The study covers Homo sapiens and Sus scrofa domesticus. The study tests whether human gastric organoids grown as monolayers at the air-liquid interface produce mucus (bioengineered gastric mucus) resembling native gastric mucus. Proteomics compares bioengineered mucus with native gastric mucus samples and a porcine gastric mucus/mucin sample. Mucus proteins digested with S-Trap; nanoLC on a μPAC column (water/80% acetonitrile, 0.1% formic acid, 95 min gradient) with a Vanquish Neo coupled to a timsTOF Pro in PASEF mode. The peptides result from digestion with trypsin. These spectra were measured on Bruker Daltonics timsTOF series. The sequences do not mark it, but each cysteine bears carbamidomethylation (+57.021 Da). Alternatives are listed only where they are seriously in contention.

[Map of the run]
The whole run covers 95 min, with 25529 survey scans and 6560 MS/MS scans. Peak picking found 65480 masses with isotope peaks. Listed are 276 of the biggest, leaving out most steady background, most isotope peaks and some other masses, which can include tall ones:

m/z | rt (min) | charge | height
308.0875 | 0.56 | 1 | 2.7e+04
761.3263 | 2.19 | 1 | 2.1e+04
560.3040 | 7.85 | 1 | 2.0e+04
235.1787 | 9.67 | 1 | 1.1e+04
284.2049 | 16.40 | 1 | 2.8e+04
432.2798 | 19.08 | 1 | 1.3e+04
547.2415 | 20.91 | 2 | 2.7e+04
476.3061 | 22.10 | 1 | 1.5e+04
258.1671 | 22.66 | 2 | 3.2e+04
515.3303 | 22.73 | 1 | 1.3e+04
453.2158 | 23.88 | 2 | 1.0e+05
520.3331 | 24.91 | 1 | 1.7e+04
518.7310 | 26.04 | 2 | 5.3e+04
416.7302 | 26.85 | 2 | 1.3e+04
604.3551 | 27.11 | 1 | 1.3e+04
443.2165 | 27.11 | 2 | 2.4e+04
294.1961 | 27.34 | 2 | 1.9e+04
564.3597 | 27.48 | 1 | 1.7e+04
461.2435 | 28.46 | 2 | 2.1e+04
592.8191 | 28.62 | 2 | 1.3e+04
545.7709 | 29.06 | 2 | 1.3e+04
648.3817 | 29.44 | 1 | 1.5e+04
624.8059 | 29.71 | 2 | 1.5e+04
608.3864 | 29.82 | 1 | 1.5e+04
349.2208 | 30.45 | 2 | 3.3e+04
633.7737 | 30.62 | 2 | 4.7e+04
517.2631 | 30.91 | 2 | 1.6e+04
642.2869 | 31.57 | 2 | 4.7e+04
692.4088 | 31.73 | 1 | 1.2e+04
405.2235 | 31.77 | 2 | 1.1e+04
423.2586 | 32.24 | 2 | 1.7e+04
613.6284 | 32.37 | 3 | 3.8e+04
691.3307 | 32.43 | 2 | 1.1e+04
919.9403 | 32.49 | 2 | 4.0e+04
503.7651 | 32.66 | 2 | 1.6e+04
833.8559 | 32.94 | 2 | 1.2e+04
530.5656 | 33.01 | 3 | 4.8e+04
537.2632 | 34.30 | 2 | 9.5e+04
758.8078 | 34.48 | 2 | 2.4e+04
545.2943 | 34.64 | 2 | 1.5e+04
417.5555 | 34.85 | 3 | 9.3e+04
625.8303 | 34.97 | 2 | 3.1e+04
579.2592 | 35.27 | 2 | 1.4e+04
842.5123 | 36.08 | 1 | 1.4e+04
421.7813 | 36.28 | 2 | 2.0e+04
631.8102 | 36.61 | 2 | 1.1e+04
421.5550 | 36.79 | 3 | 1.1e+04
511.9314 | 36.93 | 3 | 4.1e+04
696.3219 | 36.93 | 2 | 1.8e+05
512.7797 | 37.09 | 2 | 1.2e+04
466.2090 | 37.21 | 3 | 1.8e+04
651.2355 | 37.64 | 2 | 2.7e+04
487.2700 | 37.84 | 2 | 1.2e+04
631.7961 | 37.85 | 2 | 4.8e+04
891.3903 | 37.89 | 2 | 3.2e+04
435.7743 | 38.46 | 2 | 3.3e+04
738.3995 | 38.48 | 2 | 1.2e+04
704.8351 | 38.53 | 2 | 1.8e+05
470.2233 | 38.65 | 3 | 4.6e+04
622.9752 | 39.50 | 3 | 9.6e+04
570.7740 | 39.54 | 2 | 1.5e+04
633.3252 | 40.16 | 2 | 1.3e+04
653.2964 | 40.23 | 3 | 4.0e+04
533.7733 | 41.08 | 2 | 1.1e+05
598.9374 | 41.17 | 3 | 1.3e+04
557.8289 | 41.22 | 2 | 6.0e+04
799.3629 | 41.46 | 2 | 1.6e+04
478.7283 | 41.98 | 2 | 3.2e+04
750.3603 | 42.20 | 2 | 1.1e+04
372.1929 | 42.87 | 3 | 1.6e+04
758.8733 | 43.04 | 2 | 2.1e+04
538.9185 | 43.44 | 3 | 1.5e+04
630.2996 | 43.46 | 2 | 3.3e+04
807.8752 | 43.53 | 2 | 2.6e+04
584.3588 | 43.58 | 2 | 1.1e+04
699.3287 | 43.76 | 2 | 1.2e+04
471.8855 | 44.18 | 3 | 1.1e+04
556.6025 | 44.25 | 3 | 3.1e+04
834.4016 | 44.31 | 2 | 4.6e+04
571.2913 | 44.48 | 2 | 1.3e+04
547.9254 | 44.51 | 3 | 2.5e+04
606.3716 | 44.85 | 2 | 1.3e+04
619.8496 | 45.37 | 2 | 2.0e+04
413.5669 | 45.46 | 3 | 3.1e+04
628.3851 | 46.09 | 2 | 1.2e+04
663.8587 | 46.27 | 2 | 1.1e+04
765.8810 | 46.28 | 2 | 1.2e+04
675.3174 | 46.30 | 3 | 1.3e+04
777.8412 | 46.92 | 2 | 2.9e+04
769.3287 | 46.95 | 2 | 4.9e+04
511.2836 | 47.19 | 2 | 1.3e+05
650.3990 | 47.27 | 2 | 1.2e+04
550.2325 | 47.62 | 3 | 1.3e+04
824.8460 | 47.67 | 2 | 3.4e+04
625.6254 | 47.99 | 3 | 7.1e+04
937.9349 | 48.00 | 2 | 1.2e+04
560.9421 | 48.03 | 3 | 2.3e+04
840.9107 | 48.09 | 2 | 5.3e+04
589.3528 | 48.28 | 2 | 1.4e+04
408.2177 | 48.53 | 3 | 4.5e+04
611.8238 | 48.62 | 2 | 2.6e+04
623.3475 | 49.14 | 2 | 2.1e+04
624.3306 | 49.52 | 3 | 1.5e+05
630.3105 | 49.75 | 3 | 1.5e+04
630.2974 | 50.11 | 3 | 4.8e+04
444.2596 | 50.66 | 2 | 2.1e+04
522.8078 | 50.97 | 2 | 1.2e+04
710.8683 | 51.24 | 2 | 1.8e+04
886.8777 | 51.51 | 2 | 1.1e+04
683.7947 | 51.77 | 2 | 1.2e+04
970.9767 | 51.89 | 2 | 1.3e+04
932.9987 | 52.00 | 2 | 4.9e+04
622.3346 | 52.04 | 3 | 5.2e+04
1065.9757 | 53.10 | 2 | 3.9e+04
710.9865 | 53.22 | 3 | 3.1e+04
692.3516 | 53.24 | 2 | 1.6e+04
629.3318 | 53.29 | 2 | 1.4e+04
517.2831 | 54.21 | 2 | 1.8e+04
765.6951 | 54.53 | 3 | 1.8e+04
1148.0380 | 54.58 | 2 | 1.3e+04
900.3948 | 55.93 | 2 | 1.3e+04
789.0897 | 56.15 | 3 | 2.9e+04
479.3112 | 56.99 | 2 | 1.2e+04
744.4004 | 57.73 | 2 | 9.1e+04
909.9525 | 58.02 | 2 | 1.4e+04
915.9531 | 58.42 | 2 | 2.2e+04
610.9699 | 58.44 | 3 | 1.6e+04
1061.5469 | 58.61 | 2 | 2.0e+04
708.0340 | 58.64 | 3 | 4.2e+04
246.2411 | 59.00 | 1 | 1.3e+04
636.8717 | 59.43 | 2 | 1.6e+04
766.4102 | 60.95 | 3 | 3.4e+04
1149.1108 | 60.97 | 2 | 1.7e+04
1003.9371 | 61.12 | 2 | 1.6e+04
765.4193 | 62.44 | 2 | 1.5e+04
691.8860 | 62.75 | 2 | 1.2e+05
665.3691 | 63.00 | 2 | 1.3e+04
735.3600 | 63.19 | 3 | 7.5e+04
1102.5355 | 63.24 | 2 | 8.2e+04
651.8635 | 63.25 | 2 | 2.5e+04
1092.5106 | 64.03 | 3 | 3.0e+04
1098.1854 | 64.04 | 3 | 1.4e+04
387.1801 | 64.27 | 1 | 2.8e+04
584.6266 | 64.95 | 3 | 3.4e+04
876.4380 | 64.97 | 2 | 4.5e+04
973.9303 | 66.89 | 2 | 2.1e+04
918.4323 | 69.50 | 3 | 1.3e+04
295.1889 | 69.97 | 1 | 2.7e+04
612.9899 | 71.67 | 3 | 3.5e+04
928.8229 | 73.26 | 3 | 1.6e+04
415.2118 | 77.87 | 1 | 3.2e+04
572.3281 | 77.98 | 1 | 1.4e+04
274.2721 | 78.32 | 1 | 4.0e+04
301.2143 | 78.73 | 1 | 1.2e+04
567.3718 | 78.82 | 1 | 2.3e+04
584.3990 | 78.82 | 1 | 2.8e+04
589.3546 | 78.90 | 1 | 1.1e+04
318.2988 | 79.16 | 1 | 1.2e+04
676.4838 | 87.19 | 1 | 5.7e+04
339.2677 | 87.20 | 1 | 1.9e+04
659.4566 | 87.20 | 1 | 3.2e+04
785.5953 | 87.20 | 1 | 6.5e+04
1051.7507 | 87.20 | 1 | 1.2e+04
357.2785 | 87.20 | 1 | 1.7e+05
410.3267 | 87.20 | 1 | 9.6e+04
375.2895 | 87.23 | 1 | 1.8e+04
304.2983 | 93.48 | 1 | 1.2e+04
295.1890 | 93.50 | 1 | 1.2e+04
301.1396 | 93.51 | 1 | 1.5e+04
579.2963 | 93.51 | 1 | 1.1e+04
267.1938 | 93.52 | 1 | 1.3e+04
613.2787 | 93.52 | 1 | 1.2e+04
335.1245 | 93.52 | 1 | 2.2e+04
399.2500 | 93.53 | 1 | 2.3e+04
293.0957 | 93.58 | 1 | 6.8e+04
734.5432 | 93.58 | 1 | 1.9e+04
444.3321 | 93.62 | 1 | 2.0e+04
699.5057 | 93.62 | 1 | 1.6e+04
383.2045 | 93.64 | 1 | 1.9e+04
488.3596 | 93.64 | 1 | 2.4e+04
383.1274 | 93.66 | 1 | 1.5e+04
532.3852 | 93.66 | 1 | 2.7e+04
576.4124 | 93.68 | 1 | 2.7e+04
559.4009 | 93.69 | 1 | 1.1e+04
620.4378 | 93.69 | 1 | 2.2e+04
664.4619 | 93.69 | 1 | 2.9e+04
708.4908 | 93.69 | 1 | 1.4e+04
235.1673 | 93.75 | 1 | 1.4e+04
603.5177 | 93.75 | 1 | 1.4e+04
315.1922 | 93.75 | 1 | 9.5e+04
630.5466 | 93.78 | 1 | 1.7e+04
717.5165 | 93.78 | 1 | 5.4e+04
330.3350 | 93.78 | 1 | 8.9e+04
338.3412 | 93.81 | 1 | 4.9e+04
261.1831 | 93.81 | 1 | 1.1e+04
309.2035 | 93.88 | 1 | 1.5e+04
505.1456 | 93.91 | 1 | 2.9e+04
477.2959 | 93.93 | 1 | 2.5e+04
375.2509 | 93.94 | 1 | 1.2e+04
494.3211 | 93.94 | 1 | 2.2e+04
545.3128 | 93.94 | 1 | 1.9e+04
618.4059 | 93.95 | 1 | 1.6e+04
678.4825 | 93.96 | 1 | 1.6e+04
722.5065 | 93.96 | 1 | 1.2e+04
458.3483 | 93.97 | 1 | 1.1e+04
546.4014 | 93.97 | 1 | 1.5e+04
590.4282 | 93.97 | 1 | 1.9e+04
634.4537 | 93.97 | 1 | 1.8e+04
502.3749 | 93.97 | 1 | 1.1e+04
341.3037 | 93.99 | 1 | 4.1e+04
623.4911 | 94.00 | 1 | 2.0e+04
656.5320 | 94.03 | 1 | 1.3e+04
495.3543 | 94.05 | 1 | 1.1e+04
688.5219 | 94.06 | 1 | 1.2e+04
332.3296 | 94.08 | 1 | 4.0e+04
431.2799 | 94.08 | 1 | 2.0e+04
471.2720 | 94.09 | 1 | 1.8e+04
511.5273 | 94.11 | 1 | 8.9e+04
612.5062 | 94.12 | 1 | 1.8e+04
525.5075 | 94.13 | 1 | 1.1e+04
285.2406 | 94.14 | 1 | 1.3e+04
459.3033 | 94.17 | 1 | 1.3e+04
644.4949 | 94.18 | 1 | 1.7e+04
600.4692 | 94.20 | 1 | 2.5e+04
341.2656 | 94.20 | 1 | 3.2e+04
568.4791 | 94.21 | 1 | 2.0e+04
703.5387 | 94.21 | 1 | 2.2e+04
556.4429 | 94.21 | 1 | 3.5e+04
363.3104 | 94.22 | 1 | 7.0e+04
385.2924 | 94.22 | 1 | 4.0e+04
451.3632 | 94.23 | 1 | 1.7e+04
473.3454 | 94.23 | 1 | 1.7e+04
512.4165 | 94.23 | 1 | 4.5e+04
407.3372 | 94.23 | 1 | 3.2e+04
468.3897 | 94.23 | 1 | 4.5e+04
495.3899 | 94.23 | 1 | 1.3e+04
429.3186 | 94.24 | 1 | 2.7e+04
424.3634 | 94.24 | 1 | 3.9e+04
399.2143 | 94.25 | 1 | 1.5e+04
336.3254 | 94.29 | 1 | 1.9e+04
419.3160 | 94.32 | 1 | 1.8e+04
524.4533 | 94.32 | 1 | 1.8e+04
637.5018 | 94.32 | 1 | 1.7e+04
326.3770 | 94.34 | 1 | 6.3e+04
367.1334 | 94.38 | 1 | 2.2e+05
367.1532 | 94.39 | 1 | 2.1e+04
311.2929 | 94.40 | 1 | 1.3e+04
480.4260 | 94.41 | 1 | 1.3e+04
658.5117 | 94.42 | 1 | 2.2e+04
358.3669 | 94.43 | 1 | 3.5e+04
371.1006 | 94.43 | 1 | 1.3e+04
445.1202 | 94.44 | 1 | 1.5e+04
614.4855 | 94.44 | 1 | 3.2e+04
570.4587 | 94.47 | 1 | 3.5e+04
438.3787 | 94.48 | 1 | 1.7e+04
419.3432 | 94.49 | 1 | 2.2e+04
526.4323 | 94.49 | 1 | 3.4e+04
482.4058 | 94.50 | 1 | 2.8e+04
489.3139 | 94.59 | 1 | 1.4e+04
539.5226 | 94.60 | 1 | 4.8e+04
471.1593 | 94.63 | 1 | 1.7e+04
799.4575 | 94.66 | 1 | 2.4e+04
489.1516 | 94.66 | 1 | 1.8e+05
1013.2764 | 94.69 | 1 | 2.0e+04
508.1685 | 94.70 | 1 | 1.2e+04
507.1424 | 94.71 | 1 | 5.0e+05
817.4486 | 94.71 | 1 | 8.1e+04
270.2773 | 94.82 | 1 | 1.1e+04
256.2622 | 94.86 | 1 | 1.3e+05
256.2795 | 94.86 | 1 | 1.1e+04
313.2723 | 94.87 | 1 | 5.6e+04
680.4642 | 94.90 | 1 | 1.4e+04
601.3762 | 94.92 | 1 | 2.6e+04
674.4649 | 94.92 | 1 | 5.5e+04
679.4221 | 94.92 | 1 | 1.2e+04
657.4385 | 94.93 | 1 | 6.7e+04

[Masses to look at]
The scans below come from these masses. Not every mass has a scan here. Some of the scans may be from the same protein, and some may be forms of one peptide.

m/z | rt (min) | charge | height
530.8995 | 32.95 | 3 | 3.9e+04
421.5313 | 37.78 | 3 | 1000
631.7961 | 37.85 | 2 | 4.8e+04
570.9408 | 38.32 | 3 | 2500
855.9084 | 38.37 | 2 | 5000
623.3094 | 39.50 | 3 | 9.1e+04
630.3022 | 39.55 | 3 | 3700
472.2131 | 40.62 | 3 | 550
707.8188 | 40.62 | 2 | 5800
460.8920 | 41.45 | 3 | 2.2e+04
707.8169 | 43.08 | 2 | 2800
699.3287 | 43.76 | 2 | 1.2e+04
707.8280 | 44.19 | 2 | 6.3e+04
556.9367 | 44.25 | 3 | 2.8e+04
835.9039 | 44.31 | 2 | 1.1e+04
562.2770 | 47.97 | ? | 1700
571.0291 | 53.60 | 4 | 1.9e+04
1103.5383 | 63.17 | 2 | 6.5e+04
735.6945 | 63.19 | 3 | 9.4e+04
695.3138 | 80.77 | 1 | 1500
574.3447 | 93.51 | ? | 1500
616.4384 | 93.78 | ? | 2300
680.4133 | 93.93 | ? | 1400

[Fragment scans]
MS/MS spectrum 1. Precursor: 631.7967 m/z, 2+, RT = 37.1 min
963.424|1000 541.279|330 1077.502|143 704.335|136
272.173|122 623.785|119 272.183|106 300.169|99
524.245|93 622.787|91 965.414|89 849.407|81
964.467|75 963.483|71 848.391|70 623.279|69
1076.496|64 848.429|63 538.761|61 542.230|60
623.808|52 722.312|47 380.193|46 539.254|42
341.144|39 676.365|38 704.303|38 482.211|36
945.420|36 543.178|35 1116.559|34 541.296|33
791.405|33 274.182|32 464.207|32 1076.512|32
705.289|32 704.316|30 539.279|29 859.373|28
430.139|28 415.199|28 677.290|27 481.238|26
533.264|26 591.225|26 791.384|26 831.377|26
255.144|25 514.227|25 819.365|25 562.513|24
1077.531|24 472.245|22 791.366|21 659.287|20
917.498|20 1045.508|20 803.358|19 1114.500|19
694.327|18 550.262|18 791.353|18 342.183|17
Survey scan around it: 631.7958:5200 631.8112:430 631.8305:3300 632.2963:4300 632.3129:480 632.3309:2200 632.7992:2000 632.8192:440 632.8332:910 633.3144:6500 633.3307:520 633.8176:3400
Call: WIDGSYPGPDR
Confidence: strong
Alternative assignments: none
Protein: Mucin-5AC (A0A4X1UH20, Sus scrofa)
Fragment assignments:
y9: 963.424
y5: 541.279
y6: 704.335
a2: 272.173
b2: 300.169
y5-NH3: 524.245
precursor-H2O^2+: 622.787
y8: 848.391
precursor-NH3^2+: 623.279
y10: 1076.496
y10^2+: 538.761
b6: 722.312
b6-H2O: 704.303
y9^2+: 482.211
y9-H2O: 945.420
b3: 415.199
y8-NH3: 831.377
b7: 819.365
y7: 791.366

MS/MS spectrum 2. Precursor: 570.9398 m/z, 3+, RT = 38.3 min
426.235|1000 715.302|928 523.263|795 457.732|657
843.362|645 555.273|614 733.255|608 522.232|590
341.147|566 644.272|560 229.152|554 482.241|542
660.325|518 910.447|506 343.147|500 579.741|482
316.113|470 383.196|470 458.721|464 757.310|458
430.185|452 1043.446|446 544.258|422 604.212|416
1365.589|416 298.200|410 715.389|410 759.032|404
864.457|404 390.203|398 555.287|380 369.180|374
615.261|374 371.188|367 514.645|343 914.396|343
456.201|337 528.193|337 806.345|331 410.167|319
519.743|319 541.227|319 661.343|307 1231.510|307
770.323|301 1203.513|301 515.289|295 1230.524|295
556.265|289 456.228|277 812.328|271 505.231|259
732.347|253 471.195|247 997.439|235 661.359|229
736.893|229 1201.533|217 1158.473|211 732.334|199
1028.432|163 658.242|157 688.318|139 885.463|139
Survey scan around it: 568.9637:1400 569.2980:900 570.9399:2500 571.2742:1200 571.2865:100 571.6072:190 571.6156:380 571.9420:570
Call: APSAVECQAEDAPGVPL
Confidence: very strong
Alternative assignments: none
Protein: Mucin-5AC (A0A4X1UH20, Sus scrofa)
Fragment assignments:
b5: 426.235
b7: 715.302
b8: 843.362
b6: 555.273
y2: 229.152
int AED: 316.113
b10: 1043.446
b14-H2O: 1365.589
b9: 914.396
b11: 1158.473

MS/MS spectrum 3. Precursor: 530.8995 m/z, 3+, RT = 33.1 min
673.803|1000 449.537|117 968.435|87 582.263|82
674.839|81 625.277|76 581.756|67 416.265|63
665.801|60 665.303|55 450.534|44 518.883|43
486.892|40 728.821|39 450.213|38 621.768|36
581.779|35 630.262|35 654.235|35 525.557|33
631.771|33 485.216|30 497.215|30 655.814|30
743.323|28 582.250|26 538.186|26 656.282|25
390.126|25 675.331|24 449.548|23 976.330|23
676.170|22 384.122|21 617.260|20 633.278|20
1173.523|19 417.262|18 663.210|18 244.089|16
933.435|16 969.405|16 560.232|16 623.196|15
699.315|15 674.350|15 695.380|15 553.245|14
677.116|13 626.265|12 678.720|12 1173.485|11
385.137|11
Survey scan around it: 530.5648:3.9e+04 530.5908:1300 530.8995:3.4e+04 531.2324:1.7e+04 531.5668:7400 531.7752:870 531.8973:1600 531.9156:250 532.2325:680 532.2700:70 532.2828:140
Call: DQPSGHCDNYQIR with an M+1 precursor
Confidence: very strong
Alternative assignments: none
Protein: Mucin-5AC (A0A4X1UH20, Sus scrofa)
Fragment assignments:
y11^2+: 673.803
y11^3+: 449.537
y7: 968.435
y9^2+ isotope: 582.263
y10^2+: 625.277
y9^2+: 581.756
y3: 416.265
y11-NH3^2+ isotope: 665.801
y11-NH3^2+: 665.303
y12-H2O^2+: 728.821
int PSGHCD: 654.235
b2: 244.089
y8^2+: 553.245

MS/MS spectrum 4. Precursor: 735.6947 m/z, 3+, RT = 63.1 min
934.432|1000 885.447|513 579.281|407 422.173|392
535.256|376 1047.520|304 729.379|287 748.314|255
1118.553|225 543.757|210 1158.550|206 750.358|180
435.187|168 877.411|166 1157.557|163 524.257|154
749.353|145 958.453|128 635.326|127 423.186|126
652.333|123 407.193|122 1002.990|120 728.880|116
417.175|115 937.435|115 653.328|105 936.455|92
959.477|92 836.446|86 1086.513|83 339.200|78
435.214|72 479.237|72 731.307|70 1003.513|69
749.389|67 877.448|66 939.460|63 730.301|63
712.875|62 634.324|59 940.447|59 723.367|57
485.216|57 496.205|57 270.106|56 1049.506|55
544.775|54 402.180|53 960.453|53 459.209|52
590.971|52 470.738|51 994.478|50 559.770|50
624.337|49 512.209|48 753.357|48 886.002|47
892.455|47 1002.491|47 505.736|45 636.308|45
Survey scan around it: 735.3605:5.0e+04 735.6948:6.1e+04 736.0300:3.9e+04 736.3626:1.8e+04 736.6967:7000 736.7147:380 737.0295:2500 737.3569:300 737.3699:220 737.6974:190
Call: AESFPDTPLQALGQDVICDK with an M+1 precursor
Confidence: very strong
Alternative assignments: none
Protein: Mucin-5AC (A0A4X1UH20, Sus scrofa)
Fragment assignments:
y8: 934.432
y16^2+: 885.447
y3: 422.173
y4: 535.256
y9: 1047.520
y13^2+ isotope: 729.379
b7: 748.314
y10: 1118.553
y6 isotope: 750.358
b4: 435.187
y7: 877.411
b11: 1157.557
y9^2+: 524.257
y6: 749.353
b9: 958.453
y5 isotope: 635.326
int PDTPLQ: 652.333
a4: 407.193
y18^2+ isotope: 1002.990
y13^2+: 728.880
b4-H2O: 417.175
b10: 1086.513
b7-H2O isotope: 731.307
b7-H2O: 730.301
y5: 634.324
b9-H2O: 940.447
b3-H2O: 270.106
y8-NH3^2+: 459.209
y18^2+: 1002.491

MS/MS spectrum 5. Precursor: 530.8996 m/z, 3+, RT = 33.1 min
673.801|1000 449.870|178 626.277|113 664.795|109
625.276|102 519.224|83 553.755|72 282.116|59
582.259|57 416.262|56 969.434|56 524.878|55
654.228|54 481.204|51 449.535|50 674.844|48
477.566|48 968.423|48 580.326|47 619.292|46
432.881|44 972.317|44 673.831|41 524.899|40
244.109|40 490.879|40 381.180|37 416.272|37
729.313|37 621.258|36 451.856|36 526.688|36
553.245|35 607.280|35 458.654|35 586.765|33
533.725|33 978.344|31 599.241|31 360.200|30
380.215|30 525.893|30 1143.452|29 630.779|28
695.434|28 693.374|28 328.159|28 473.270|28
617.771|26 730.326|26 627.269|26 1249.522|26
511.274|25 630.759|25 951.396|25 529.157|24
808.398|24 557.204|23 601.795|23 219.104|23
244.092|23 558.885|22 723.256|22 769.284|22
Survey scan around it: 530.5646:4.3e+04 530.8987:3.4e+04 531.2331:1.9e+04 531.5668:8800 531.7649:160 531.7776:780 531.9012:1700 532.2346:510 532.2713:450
Call: DQPSGHCDNYQIR with an M+1 precursor
Confidence: very strong
Alternative assignments: none
Protein: Mucin-5AC (A0A4X1UH20, Sus scrofa)
Fragment assignments:
y11^2+: 673.801
y11^3+ isotope: 449.870
y11-H2O^2+: 664.795
y10^2+: 625.276
y3: 416.262
y7 isotope: 969.434
int PSGHCD: 654.228
y11^3+: 449.535
y7: 968.423
y12-NH3^2+: 729.313
y8^2+: 553.245
y5: 693.374
y10: 1249.522
y7-NH3: 951.396
y6: 808.398
b2: 244.092

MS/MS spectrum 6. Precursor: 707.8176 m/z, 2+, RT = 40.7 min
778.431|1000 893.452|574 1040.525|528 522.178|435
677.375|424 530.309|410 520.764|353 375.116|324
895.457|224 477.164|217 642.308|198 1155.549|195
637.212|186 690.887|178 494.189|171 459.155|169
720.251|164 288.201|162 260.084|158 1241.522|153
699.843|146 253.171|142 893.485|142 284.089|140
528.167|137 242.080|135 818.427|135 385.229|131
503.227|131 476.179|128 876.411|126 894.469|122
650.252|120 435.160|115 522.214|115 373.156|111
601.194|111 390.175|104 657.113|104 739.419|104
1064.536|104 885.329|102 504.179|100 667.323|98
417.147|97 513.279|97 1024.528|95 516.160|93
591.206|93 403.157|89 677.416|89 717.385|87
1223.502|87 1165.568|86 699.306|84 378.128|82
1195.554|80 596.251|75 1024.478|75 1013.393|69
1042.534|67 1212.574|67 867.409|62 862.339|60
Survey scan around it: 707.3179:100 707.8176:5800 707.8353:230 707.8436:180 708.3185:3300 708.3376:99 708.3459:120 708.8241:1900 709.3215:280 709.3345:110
Call: N[Deamidated]SGDFDTFQNLR
Confidence: very strong
Alternative assignments: none
Protein: Mucin-5AC (A0A4X1UH20, Sus scrofa)
Fragment assignments:
y6: 778.431
y7: 893.452
y8: 1040.525
b5: 522.178
y5: 677.375
y4: 530.309
y8^2+: 520.764
b4: 375.116
y9: 1155.549
b6: 637.212
a5: 494.189
b7-H2O: 720.251
y2: 288.201
b3: 260.084
b3-H2O: 242.080
b8: 885.329
b5-H2O: 504.179
y4-NH3: 513.279
b11-NH3: 1223.502
precursor-NH3^2+: 699.306
y10-NH3: 1195.554
b9: 1013.393
y10: 1212.574

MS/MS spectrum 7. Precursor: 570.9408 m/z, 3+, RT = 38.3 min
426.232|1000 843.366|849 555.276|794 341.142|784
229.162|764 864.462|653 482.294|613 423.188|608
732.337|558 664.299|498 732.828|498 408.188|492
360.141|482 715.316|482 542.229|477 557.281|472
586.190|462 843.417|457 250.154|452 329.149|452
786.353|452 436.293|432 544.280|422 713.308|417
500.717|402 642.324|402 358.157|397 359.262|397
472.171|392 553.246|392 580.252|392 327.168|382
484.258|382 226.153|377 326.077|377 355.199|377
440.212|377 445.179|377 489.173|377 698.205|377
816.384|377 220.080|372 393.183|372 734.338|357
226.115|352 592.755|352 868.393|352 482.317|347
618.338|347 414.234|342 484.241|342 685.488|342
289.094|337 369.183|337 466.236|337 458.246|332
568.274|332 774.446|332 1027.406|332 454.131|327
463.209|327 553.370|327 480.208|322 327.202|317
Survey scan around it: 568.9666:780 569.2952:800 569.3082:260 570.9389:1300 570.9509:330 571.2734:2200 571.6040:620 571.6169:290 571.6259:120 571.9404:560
Same precursor as scan 2 and at about the same time. The peaks in common include that scan's b5, b6, b7 and b8.
Call: APSAVECQAEDAPGVPL
Confidence: strong
Alternative assignments: none
Protein: Mucin-5AC (A0A4X1UH20, Sus scrofa)
Fragment assignments:
b5: 426.232
b8: 843.366
b6: 555.276
y5: 482.294
b7: 715.316
b4: 327.168

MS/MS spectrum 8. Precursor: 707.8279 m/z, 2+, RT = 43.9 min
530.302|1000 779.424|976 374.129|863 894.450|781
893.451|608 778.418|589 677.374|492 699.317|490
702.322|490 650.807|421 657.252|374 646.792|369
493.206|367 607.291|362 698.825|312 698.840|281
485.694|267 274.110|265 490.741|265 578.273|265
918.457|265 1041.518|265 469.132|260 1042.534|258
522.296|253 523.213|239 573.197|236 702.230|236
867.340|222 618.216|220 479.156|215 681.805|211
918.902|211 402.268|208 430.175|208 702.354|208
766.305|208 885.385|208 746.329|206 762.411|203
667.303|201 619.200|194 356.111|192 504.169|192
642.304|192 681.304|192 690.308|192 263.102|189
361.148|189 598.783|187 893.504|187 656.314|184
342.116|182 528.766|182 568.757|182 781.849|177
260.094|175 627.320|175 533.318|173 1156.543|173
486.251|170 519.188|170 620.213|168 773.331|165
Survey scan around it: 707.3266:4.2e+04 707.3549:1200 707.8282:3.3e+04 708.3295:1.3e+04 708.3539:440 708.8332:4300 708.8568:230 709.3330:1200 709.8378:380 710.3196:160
Call: NSGDFDTFQNLR with an M+1 precursor
Confidence: very strong
Alternative assignments: none
Protein: Mucin-5AC (A0A4X1UH20, Sus scrofa)
Fragment assignments:
y4: 530.302
y6 isotope: 779.424
b4: 374.129
y7 isotope: 894.450
y7: 893.451
y6: 778.418
y5: 677.374
y9^2+: 578.273
b6-H2O: 618.216
b6-NH3: 619.200
b5-NH3: 504.169

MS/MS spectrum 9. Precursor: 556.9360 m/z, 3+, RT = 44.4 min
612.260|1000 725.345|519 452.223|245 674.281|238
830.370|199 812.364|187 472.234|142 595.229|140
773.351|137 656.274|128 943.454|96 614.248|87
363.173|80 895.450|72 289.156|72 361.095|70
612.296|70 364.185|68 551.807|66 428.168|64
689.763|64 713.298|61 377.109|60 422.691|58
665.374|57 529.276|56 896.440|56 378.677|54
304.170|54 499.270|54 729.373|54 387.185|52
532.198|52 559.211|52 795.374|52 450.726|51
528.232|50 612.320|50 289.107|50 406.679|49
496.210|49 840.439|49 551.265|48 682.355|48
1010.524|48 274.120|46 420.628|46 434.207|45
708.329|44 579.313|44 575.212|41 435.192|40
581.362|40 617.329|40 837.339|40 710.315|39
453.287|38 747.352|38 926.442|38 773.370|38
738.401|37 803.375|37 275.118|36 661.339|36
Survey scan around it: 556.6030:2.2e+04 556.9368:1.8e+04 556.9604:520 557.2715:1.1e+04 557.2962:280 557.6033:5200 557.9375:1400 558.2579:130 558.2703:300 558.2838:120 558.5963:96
Call: VECSPTVGLICYNR with an M+1 precursor
Confidence: very strong
Alternative assignments: none
Protein: Mucin-5AC (A0A4X1UH20, Sus scrofa)
Fragment assignments:
y4: 612.260
y5: 725.345
y3: 452.223
b6: 674.281
b8: 830.370
b8-H2O: 812.364
y4-NH3: 595.229
b7: 773.351
b6-H2O: 656.274
b9: 943.454
y5^2+: 363.173
y7: 895.450
y2: 289.156
int IC: 274.120
y3-NH3: 435.192
int PTVGLI: 581.362

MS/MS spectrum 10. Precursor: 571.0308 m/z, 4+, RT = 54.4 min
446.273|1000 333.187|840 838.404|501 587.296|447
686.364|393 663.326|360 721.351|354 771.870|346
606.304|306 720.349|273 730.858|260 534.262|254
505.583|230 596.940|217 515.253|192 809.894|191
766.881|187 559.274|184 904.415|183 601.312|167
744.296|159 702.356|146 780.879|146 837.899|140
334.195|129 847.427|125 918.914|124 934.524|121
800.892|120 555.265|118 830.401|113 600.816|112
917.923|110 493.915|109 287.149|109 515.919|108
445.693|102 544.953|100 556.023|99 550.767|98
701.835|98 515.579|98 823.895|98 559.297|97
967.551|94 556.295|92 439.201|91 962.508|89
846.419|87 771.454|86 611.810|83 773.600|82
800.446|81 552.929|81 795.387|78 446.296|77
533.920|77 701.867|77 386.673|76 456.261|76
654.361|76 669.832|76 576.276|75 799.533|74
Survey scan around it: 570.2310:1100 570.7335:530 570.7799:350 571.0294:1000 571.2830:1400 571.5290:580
Call: FRPGEVIYHTSDGTGGCISAR with an M+1 precursor
Confidence: very strong
Alternative assignments: none
Protein: Mucin-5AC (A0A4X1UH20, Sus scrofa)
Fragment assignments:
y4: 446.273
y3: 333.187
y16-H2O^2+: 838.404
b5: 587.296
b6: 686.364
y6: 663.326
b13-H2O^2+: 721.351
b14-H2O^2+: 771.870
y5: 606.304
y7: 720.349
b10^2+ isotope: 601.312
b14^2+: 780.879
b16^2+: 837.899
a8: 934.524
b10^2+: 600.816
b17^2+: 917.923
b2-NH3: 287.149
b12^2+: 701.835
a5: 559.297
b8: 962.508

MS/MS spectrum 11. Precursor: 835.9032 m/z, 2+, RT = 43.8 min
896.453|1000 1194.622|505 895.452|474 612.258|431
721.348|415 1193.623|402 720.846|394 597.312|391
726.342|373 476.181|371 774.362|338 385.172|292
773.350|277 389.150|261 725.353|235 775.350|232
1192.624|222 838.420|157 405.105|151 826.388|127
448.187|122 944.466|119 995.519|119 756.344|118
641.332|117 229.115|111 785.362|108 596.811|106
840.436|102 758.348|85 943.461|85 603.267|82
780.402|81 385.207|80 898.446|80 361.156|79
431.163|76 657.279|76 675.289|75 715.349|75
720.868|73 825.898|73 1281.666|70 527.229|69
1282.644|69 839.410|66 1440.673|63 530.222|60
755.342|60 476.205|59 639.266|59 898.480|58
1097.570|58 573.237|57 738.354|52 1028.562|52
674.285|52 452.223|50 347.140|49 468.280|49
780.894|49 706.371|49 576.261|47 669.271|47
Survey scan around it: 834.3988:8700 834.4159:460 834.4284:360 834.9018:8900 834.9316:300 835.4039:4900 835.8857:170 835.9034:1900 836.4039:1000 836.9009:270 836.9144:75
Call: VECSPTVGLICYNR with an M+3 precursor
Confidence: very strong
Alternative assignments: none
Protein: Mucin-5AC (A0A4X1UH20, Sus scrofa)
Fragment assignments:
y7 isotope: 896.453
y10 2nd isotope: 1194.622
y7: 895.452
y4: 612.258
y10 isotope: 1193.623
y10^2+ isotope: 597.312
b4: 476.181
b7: 773.350
b3: 389.150
y5: 725.353
y10: 1192.624
y6: 838.420
a4: 448.187
b9 isotope: 944.466
b7-H2O isotope: 756.344
b2: 229.115
y10^2+: 596.811
b9: 943.461
int SPTV: 385.207
a3: 361.156
b6 isotope: 675.289
precursor-NH3^2+: 825.898
b7-H2O: 755.342
b5: 573.237
b6: 674.285
y3: 452.223
int PTVGL: 468.280

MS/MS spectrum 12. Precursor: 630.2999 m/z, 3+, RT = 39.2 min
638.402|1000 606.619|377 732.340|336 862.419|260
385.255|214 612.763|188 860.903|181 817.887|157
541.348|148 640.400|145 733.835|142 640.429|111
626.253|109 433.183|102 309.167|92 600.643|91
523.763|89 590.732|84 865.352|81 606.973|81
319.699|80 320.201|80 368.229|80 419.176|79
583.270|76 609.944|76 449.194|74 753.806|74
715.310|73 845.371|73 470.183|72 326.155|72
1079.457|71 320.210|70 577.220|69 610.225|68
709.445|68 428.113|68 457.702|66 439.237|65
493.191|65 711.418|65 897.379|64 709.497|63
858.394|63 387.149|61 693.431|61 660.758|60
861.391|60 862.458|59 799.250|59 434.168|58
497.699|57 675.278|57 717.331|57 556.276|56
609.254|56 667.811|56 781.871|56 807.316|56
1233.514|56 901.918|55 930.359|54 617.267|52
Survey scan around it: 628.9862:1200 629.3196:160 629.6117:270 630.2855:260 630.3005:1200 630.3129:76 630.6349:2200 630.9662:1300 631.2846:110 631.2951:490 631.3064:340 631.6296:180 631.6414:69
Call: APSAVECQAEDAPGVPLR with a sodium ion in place of a proton (+21.982 Da) (unlocalised)
Confidence: strong
Alternative assignments: none
Protein: Mucin-5AC (A0A4X1UH20, Sus scrofa)
Fragment assignments:
y6: 638.402
y17^3+: 606.619
y13^2+: 732.340
y3: 385.255
y16^2+: 860.903
y5: 541.348
y10^2+: 523.763
y6^2+: 319.699
y3-NH3: 368.229
b7: 715.310
y7: 709.445
b9-NH3: 897.379
y12^2+: 667.811
y14^2+: 781.871

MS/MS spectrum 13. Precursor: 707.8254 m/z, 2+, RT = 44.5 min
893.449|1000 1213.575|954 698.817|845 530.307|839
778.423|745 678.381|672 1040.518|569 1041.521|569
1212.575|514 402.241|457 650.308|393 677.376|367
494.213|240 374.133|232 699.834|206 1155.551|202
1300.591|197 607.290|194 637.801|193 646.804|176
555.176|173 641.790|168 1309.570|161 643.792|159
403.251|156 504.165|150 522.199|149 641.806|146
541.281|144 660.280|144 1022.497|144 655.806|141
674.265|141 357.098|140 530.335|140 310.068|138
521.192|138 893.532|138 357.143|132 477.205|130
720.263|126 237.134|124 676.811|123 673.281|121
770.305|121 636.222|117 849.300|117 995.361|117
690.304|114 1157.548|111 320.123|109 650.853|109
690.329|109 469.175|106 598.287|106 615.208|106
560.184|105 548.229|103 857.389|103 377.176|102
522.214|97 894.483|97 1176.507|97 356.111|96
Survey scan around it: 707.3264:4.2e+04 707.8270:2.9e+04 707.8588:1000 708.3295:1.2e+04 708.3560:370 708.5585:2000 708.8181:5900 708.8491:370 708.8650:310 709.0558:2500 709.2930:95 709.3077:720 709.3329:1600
Call: NSGDFDTFQNLR with an M+1 precursor
Confidence: very strong
Alternative assignments: none
Protein: Mucin-5AC (A0A4X1UH20, Sus scrofa)
Fragment assignments:
y7: 893.449
y10 isotope: 1213.575
precursor-NH3^2+: 698.817
y4: 530.307
y6: 778.423
y5 isotope: 678.381
y8: 1040.518
y8 isotope: 1041.521
y10: 1212.575
y3: 402.241
y11^2+: 650.308
y5: 677.376
b4: 374.133
y9: 1155.551
y11-NH3^2+: 641.790
b5-NH3: 504.165
b5 isotope: 522.199
y8-H2O: 1022.497
b4-NH3: 357.098
b5: 521.192
b6: 636.222
b9-NH3: 995.361
int GDF: 320.123

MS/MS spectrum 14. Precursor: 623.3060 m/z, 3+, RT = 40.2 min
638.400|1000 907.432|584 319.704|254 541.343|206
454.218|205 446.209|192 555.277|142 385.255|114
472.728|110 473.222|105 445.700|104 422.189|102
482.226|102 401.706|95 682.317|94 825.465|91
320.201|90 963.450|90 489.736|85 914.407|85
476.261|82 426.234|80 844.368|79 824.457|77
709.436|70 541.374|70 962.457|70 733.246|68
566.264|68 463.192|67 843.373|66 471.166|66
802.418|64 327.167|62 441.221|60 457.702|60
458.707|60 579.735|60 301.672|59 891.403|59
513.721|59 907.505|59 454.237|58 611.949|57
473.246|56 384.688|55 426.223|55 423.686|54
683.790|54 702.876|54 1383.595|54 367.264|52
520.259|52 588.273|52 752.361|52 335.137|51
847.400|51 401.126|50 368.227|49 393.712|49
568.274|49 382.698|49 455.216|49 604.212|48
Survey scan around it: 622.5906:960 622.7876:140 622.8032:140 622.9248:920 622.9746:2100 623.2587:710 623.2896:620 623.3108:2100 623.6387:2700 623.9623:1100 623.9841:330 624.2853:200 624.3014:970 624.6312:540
Call: APSAVECQAEDAPGVPLR with an M+1 precursor
Confidence: very strong
Alternative assignments: none
Protein: Mucin-5AC (A0A4X1UH20, Sus scrofa)
Fragment assignments:
y6: 638.400
y6^2+: 319.704
y5: 541.343
b6: 555.277
y3: 385.255
y8 isotope: 825.465
b9: 914.407
b5: 426.234
y8: 824.457
y7: 709.436
b8: 843.373
b4: 327.167
b14: 1383.595
y3-NH3: 368.227

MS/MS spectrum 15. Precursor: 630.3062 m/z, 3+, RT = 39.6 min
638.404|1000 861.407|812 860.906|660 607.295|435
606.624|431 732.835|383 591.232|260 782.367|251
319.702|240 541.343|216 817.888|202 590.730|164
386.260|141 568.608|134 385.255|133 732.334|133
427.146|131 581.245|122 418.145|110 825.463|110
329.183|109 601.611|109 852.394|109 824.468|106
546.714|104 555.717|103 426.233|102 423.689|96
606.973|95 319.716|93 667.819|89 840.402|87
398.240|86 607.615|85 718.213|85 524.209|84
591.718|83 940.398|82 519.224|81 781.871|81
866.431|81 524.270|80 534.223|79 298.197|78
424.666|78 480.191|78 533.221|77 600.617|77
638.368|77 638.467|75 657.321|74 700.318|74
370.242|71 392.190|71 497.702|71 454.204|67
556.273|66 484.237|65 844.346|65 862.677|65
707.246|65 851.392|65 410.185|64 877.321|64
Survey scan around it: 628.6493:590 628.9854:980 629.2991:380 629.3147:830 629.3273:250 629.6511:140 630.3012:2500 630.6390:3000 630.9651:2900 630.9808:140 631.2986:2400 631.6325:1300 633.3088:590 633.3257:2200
Call: APSAVECQAEDAPGVPLR, carrying a sodium ion in place of a proton (+21.982 Da) at an undetermined site
Confidence: weak
Alternative assignments: none
Protein: Mucin-5AC (A0A4X1UH20, Sus scrofa), if the peptide is right
Fragment assignments:
y6: 638.404
y16^2+ isotope: 861.407
y16^2+: 860.906
y17^3+: 606.624
y6^2+: 319.702
y5: 541.343
y3: 385.255
y13^2+: 732.334
y16-NH3^2+: 852.394
y8: 824.468
b5: 426.233
y12^2+: 667.819
a5: 398.240
y14^2+: 781.871

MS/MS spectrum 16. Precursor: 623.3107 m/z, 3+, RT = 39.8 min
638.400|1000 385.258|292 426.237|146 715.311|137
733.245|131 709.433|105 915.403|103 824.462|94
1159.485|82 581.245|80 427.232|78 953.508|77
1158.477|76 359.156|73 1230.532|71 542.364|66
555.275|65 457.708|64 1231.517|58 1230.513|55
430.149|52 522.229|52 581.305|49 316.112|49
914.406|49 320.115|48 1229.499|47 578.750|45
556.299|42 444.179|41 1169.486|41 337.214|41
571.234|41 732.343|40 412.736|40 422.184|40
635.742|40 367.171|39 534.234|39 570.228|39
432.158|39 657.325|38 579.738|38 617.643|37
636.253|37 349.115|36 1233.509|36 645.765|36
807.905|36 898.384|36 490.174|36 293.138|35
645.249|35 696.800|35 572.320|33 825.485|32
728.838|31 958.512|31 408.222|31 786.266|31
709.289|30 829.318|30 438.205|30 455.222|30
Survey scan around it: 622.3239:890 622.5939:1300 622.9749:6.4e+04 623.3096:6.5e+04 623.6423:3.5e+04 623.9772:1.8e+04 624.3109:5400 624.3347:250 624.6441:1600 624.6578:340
Call: APSAVECQAEDAPGVPLR with an M+1 precursor
Confidence: strong
Alternative assignments: none
Protein: Mucin-5AC (A0A4X1UH20, Sus scrofa)
Fragment assignments:
y6: 638.400
y3: 385.258
b5: 426.237
b7: 715.311
y7: 709.433
b9 isotope: 915.403
y8: 824.462
b11 isotope: 1159.485
y9: 953.508
b11: 1158.477
b6: 555.275
b9: 914.406
y8^2+: 412.736
b5-H2O: 408.222

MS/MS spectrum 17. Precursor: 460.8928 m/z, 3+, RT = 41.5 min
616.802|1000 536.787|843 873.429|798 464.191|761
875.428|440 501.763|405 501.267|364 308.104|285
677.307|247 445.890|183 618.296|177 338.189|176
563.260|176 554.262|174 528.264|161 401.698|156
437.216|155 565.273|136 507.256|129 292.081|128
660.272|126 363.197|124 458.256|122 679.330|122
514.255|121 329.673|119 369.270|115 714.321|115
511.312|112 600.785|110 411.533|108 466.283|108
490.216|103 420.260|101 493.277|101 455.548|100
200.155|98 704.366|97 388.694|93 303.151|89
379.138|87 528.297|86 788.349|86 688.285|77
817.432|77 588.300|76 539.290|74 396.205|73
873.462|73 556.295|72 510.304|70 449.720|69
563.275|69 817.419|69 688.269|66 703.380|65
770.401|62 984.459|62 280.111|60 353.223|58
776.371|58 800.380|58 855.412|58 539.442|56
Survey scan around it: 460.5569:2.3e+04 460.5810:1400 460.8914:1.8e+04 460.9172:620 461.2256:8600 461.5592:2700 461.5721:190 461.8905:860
Call: FCAKPVNVECR with an M+1 precursor
Confidence: very strong
Alternative assignments: none
Protein: Mucin-5AC (A0A4X1UH20, Sus scrofa)
Fragment assignments:
y10^2+: 616.802
y9^2+: 536.787
y7: 873.429
y3: 464.191
y8^2+: 501.267
b2: 308.104
y5: 677.307
y4: 563.260
y9-NH3^2+: 528.264
y7^2+: 437.216
y5-NH3: 660.272
b9-H2O^2+: 514.255
y10^3+: 411.533
b4-NH3: 490.216
y6^2+: 388.694
b3: 379.138
b7: 817.419
a2: 280.111
y6: 776.371
b7-NH3: 800.380
y7-H2O: 855.412

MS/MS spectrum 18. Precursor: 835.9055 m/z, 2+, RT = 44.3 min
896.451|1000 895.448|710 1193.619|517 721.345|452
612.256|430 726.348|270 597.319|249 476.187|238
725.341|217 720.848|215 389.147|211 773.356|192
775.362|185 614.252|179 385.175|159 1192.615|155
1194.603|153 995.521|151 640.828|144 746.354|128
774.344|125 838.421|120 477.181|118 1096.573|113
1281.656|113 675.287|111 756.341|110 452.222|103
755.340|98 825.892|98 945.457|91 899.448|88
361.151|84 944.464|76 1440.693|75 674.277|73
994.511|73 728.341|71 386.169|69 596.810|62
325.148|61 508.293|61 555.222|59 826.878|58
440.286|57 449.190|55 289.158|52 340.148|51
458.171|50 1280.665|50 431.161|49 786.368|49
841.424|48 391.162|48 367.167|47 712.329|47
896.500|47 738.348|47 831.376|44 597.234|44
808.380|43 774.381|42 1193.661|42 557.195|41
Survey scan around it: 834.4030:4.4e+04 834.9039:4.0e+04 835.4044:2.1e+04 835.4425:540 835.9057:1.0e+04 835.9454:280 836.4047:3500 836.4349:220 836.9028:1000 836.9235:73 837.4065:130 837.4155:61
Call: VECSPTVGLICYNR with an M+3 precursor
Confidence: very strong
Alternative assignments: none
Protein: Mucin-5AC (A0A4X1UH20, Sus scrofa)
Fragment assignments:
y7 isotope: 896.451
y7: 895.448
y10 isotope: 1193.619
y4: 612.256
y5 isotope: 726.348
b4: 476.187
y5: 725.341
b3: 389.147
b7: 773.356
y10: 1192.615
y8 isotope: 995.521
y6: 838.421
b7-H2O isotope: 756.341
y3: 452.222
b7-H2O: 755.340
precursor-NH3^2+: 825.892
a3: 361.151
b6: 674.277
y8: 994.511
y10^2+: 596.810
b5-H2O: 555.222
y2: 289.158
b4-H2O: 458.171

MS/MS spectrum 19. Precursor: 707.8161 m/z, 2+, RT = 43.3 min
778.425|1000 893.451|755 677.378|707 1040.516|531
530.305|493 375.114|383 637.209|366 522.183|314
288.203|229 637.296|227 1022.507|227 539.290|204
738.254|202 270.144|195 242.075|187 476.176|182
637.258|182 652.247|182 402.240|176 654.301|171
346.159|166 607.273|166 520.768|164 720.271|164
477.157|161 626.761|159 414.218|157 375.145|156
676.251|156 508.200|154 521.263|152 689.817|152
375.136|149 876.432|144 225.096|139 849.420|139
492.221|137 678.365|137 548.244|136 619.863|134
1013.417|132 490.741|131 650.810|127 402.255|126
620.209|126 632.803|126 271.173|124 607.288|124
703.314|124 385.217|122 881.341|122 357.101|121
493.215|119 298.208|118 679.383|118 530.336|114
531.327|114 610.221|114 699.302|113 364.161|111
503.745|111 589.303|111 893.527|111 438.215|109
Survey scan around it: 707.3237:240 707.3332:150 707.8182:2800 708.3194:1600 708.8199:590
The same precursor as scan 6, but 3 min later. Recurring here: scan 6's b6, y2, y4, y5, y6, y7, y8 and y8^2+.
Call: N[Deamidated]SGDFDTFQNLR
Confidence: very strong
Alternative assignments: none
Protein: Mucin-5AC (A0A4X1UH20, Sus scrofa)
Fragment assignments:
y6: 778.425
y7: 893.451
y5: 677.378
y8: 1040.516
y4: 530.305
b4: 375.114
b6: 637.209
b5: 522.183
y2: 288.203
y8-H2O: 1022.507
b7: 738.254
b3-H2O: 242.075
y3: 402.240
y8^2+: 520.768
y7-NH3: 876.432
y2-NH3: 271.173
y3-NH3: 385.217
b4-H2O: 357.101
precursor-NH3^2+: 699.302
y7-H2O^2+: 438.215

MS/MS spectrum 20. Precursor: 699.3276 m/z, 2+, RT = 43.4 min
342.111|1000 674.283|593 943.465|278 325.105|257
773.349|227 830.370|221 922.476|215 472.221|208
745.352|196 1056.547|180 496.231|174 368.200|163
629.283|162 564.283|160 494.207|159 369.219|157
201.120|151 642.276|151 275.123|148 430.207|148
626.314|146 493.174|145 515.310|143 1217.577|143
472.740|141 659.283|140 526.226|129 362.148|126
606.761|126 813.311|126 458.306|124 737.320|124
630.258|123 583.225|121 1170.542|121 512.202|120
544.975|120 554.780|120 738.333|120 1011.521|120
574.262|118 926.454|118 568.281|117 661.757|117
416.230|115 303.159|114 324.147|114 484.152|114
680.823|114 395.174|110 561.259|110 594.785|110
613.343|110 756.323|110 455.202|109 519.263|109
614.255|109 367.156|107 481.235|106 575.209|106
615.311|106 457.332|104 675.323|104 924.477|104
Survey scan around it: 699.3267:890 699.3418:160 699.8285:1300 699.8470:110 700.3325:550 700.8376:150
Call: VECSPTVGLICY
Confidence: very strong
Alternative assignments: none
Protein: Mucin-5AC (A0A4X1UH20, Sus scrofa)
Fragment assignments:
y2: 342.111
b6: 674.283
b9: 943.465
b7: 773.349
b8: 830.370
y8: 922.476
a7: 745.352
b10: 1056.547
a2: 201.120
y4: 568.281
y3: 455.202

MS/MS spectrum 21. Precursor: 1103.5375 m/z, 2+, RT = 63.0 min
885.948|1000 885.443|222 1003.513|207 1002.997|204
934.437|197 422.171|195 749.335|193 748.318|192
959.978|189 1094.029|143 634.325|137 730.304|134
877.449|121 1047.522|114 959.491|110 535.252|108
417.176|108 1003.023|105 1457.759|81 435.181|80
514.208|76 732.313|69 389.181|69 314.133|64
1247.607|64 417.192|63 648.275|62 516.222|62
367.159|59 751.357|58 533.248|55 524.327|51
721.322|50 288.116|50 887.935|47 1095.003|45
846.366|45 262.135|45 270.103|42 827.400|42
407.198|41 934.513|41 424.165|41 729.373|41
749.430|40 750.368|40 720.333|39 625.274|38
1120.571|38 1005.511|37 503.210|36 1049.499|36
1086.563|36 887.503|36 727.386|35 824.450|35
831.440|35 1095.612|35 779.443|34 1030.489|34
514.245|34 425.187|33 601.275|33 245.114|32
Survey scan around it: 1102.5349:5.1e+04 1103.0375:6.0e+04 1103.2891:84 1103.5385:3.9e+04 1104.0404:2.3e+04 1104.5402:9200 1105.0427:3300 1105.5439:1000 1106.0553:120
Call: AESFPDTPLQALGQDVICDK with an M+2 precursor
Confidence: weak
Alternative assignments: AESFPDTPLQ[Deamidated]ALGQDVICDK with an M+1 precursor [weak]
The extra dalton could be deamidation or an isotope peak.
Protein: Mucin-5AC (A0A4X1UH20, Sus scrofa)
Fragment assignments, taking the likeliest candidate:
y16^2+ isotope: 885.948
y16^2+: 885.443
y8: 934.437
y3: 422.171
y6: 749.335
b7: 748.318
precursor-NH3^2+: 1094.029
y5: 634.325
b7-H2O: 730.304
y9: 1047.522
y4: 535.252
b4-H2O: 417.176
b4: 435.181
y6-NH3: 732.313
int PDT: 314.133
b3: 288.116
y2: 262.135
y9-NH3: 1030.489
y2-NH3: 245.114

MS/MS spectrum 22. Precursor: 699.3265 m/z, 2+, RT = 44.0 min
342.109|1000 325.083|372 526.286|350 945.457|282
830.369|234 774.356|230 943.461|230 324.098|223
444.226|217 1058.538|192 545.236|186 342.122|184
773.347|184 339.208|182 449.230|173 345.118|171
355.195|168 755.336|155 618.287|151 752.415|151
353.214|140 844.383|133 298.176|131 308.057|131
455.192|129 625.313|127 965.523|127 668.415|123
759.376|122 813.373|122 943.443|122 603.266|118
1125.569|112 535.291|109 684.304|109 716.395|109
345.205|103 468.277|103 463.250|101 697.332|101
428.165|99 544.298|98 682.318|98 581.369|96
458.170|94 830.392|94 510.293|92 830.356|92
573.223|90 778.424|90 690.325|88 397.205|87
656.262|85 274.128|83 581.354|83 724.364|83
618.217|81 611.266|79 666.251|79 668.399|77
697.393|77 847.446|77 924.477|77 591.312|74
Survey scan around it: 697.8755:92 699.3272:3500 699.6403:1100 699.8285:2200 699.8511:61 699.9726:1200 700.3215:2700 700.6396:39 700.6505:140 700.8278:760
Same precursor as scan 20. Recurring here: that scan's b7, b8, b9, y2 and y3.
Call: VECSPTVGLICY
Confidence: very strong
Alternative assignments: none
Protein: Mucin-5AC (A0A4X1UH20, Sus scrofa)
Fragment assignments:
y2: 342.109
b8: 830.369
b9: 943.461
y2-H2O: 324.098
int GLIC: 444.226
a5: 545.236
b7: 773.347
int CSP: 345.118
int PTVG: 355.195
b7-H2O: 755.336
int PTV: 298.176
y3: 455.192
int PTVGL: 468.277
b4-H2O: 458.170
b5: 573.223
precursor-H2O^2+: 690.325
b6-H2O: 656.262
y6: 724.364

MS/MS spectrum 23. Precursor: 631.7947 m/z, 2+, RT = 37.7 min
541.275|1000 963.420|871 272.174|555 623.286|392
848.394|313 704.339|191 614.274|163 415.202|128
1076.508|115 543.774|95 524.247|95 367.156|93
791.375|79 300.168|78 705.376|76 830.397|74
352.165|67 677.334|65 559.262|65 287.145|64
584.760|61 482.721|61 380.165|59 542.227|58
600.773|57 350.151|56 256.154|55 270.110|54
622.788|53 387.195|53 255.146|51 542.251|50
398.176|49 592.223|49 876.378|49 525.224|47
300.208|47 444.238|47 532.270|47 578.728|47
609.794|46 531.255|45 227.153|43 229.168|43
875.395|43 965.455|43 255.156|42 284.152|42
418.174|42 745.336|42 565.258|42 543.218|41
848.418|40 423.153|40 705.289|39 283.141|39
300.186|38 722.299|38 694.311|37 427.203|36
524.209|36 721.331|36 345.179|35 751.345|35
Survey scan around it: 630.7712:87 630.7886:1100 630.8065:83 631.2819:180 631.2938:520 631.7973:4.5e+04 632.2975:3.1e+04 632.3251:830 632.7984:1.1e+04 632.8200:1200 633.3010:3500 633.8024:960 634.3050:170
The same precursor as scan 1. Shared peaks include scan 1's b2, b3, y5, y6, y7, y8, y9 and y10.
Call: WIDGSYPGPDR
Confidence: strong
Alternative assignments: none
Protein: Mucin-5AC (A0A4X1UH20, Sus scrofa)
Fragment assignments:
y5: 541.275
y9: 963.420
a2: 272.174
precursor-NH3^2+: 623.286
y8: 848.394
y6: 704.339
b3: 415.202
y10: 1076.508
y5-NH3: 524.247
y7: 791.375
b2: 300.168
b5: 559.262
int GPD: 270.110
precursor-H2O^2+: 622.788
y3: 387.195
b8: 876.378
a5: 531.255
int DGSY: 423.153

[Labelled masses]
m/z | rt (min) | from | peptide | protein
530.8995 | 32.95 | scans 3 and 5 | DQPSGHCDNYQIR with an M+1 precursor | Mucin-5AC (A0A4X1UH20)
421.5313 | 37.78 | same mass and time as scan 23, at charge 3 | WIDGSYPGPDR | Mucin-5AC (A0A4X1UH20)
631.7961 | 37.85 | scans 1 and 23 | WIDGSYPGPDR | Mucin-5AC (A0A4X1UH20)
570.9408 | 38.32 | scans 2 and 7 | APSAVECQAEDAPGVPL | Mucin-5AC (A0A4X1UH20)
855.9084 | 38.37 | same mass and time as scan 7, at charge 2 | APSAVECQAEDAPGVPL | Mucin-5AC (A0A4X1UH20)
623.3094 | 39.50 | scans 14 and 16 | APSAVECQAEDAPGVPLR with an M+1 precursor | Mucin-5AC (A0A4X1UH20)
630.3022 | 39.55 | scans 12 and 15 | APSAVECQAEDAPGVPLR with a sodium ion in place of a proton (+21.982 Da); the site is not settled | Mucin-5AC (A0A4X1UH20)
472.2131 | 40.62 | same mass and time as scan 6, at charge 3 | N[Deamidated]SGDFDTFQNLR | Mucin-5AC (A0A4X1UH20)
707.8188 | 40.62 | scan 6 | N[Deamidated]SGDFDTFQNLR | Mucin-5AC (A0A4X1UH20)
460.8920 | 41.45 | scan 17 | FCAKPVNVECR with an M+1 precursor | Mucin-5AC (A0A4X1UH20)
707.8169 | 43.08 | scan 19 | N[Deamidated]SGDFDTFQNLR | Mucin-5AC (A0A4X1UH20)
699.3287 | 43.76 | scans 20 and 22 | VECSPTVGLICY | Mucin-5AC (A0A4X1UH20)
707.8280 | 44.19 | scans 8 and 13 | NSGDFDTFQNLR with an M+1 precursor | Mucin-5AC (A0A4X1UH20)
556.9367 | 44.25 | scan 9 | VECSPTVGLICYNR with an M+1 precursor | Mucin-5AC (A0A4X1UH20)
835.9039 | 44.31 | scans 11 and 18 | VECSPTVGLICYNR with an M+3 precursor | Mucin-5AC (A0A4X1UH20)
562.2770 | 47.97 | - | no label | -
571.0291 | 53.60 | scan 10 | FRPGEVIYHTSDGTGGCISAR with an M+1 precursor | Mucin-5AC (A0A4X1UH20)
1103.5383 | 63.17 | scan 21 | AESFPDTPLQALGQDVICDK with an M+2 precursor (uncertain) | Mucin-5AC (A0A4X1UH20)
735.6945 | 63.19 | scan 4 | AESFPDTPLQALGQDVICDK with an M+1 precursor | Mucin-5AC (A0A4X1UH20)
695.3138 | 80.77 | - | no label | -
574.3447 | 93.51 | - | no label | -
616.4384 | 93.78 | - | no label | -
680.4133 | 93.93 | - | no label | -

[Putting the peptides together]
- Scans 1, 2, 3, 4, 5, 6, 7, 8, 9, 10, 11, 12, 13, 14, 16, 17, 18, 19, 20, 21, 22 and 23: 10 peptides of Mucin-5AC (A0A4X1UH20, Sus scrofa). These scans cover residues 1247-1267, 1379-1396, 1402-1428, 1552-1574 and 1580-1610 of its 3404 residues. Scan 15 may belong here too.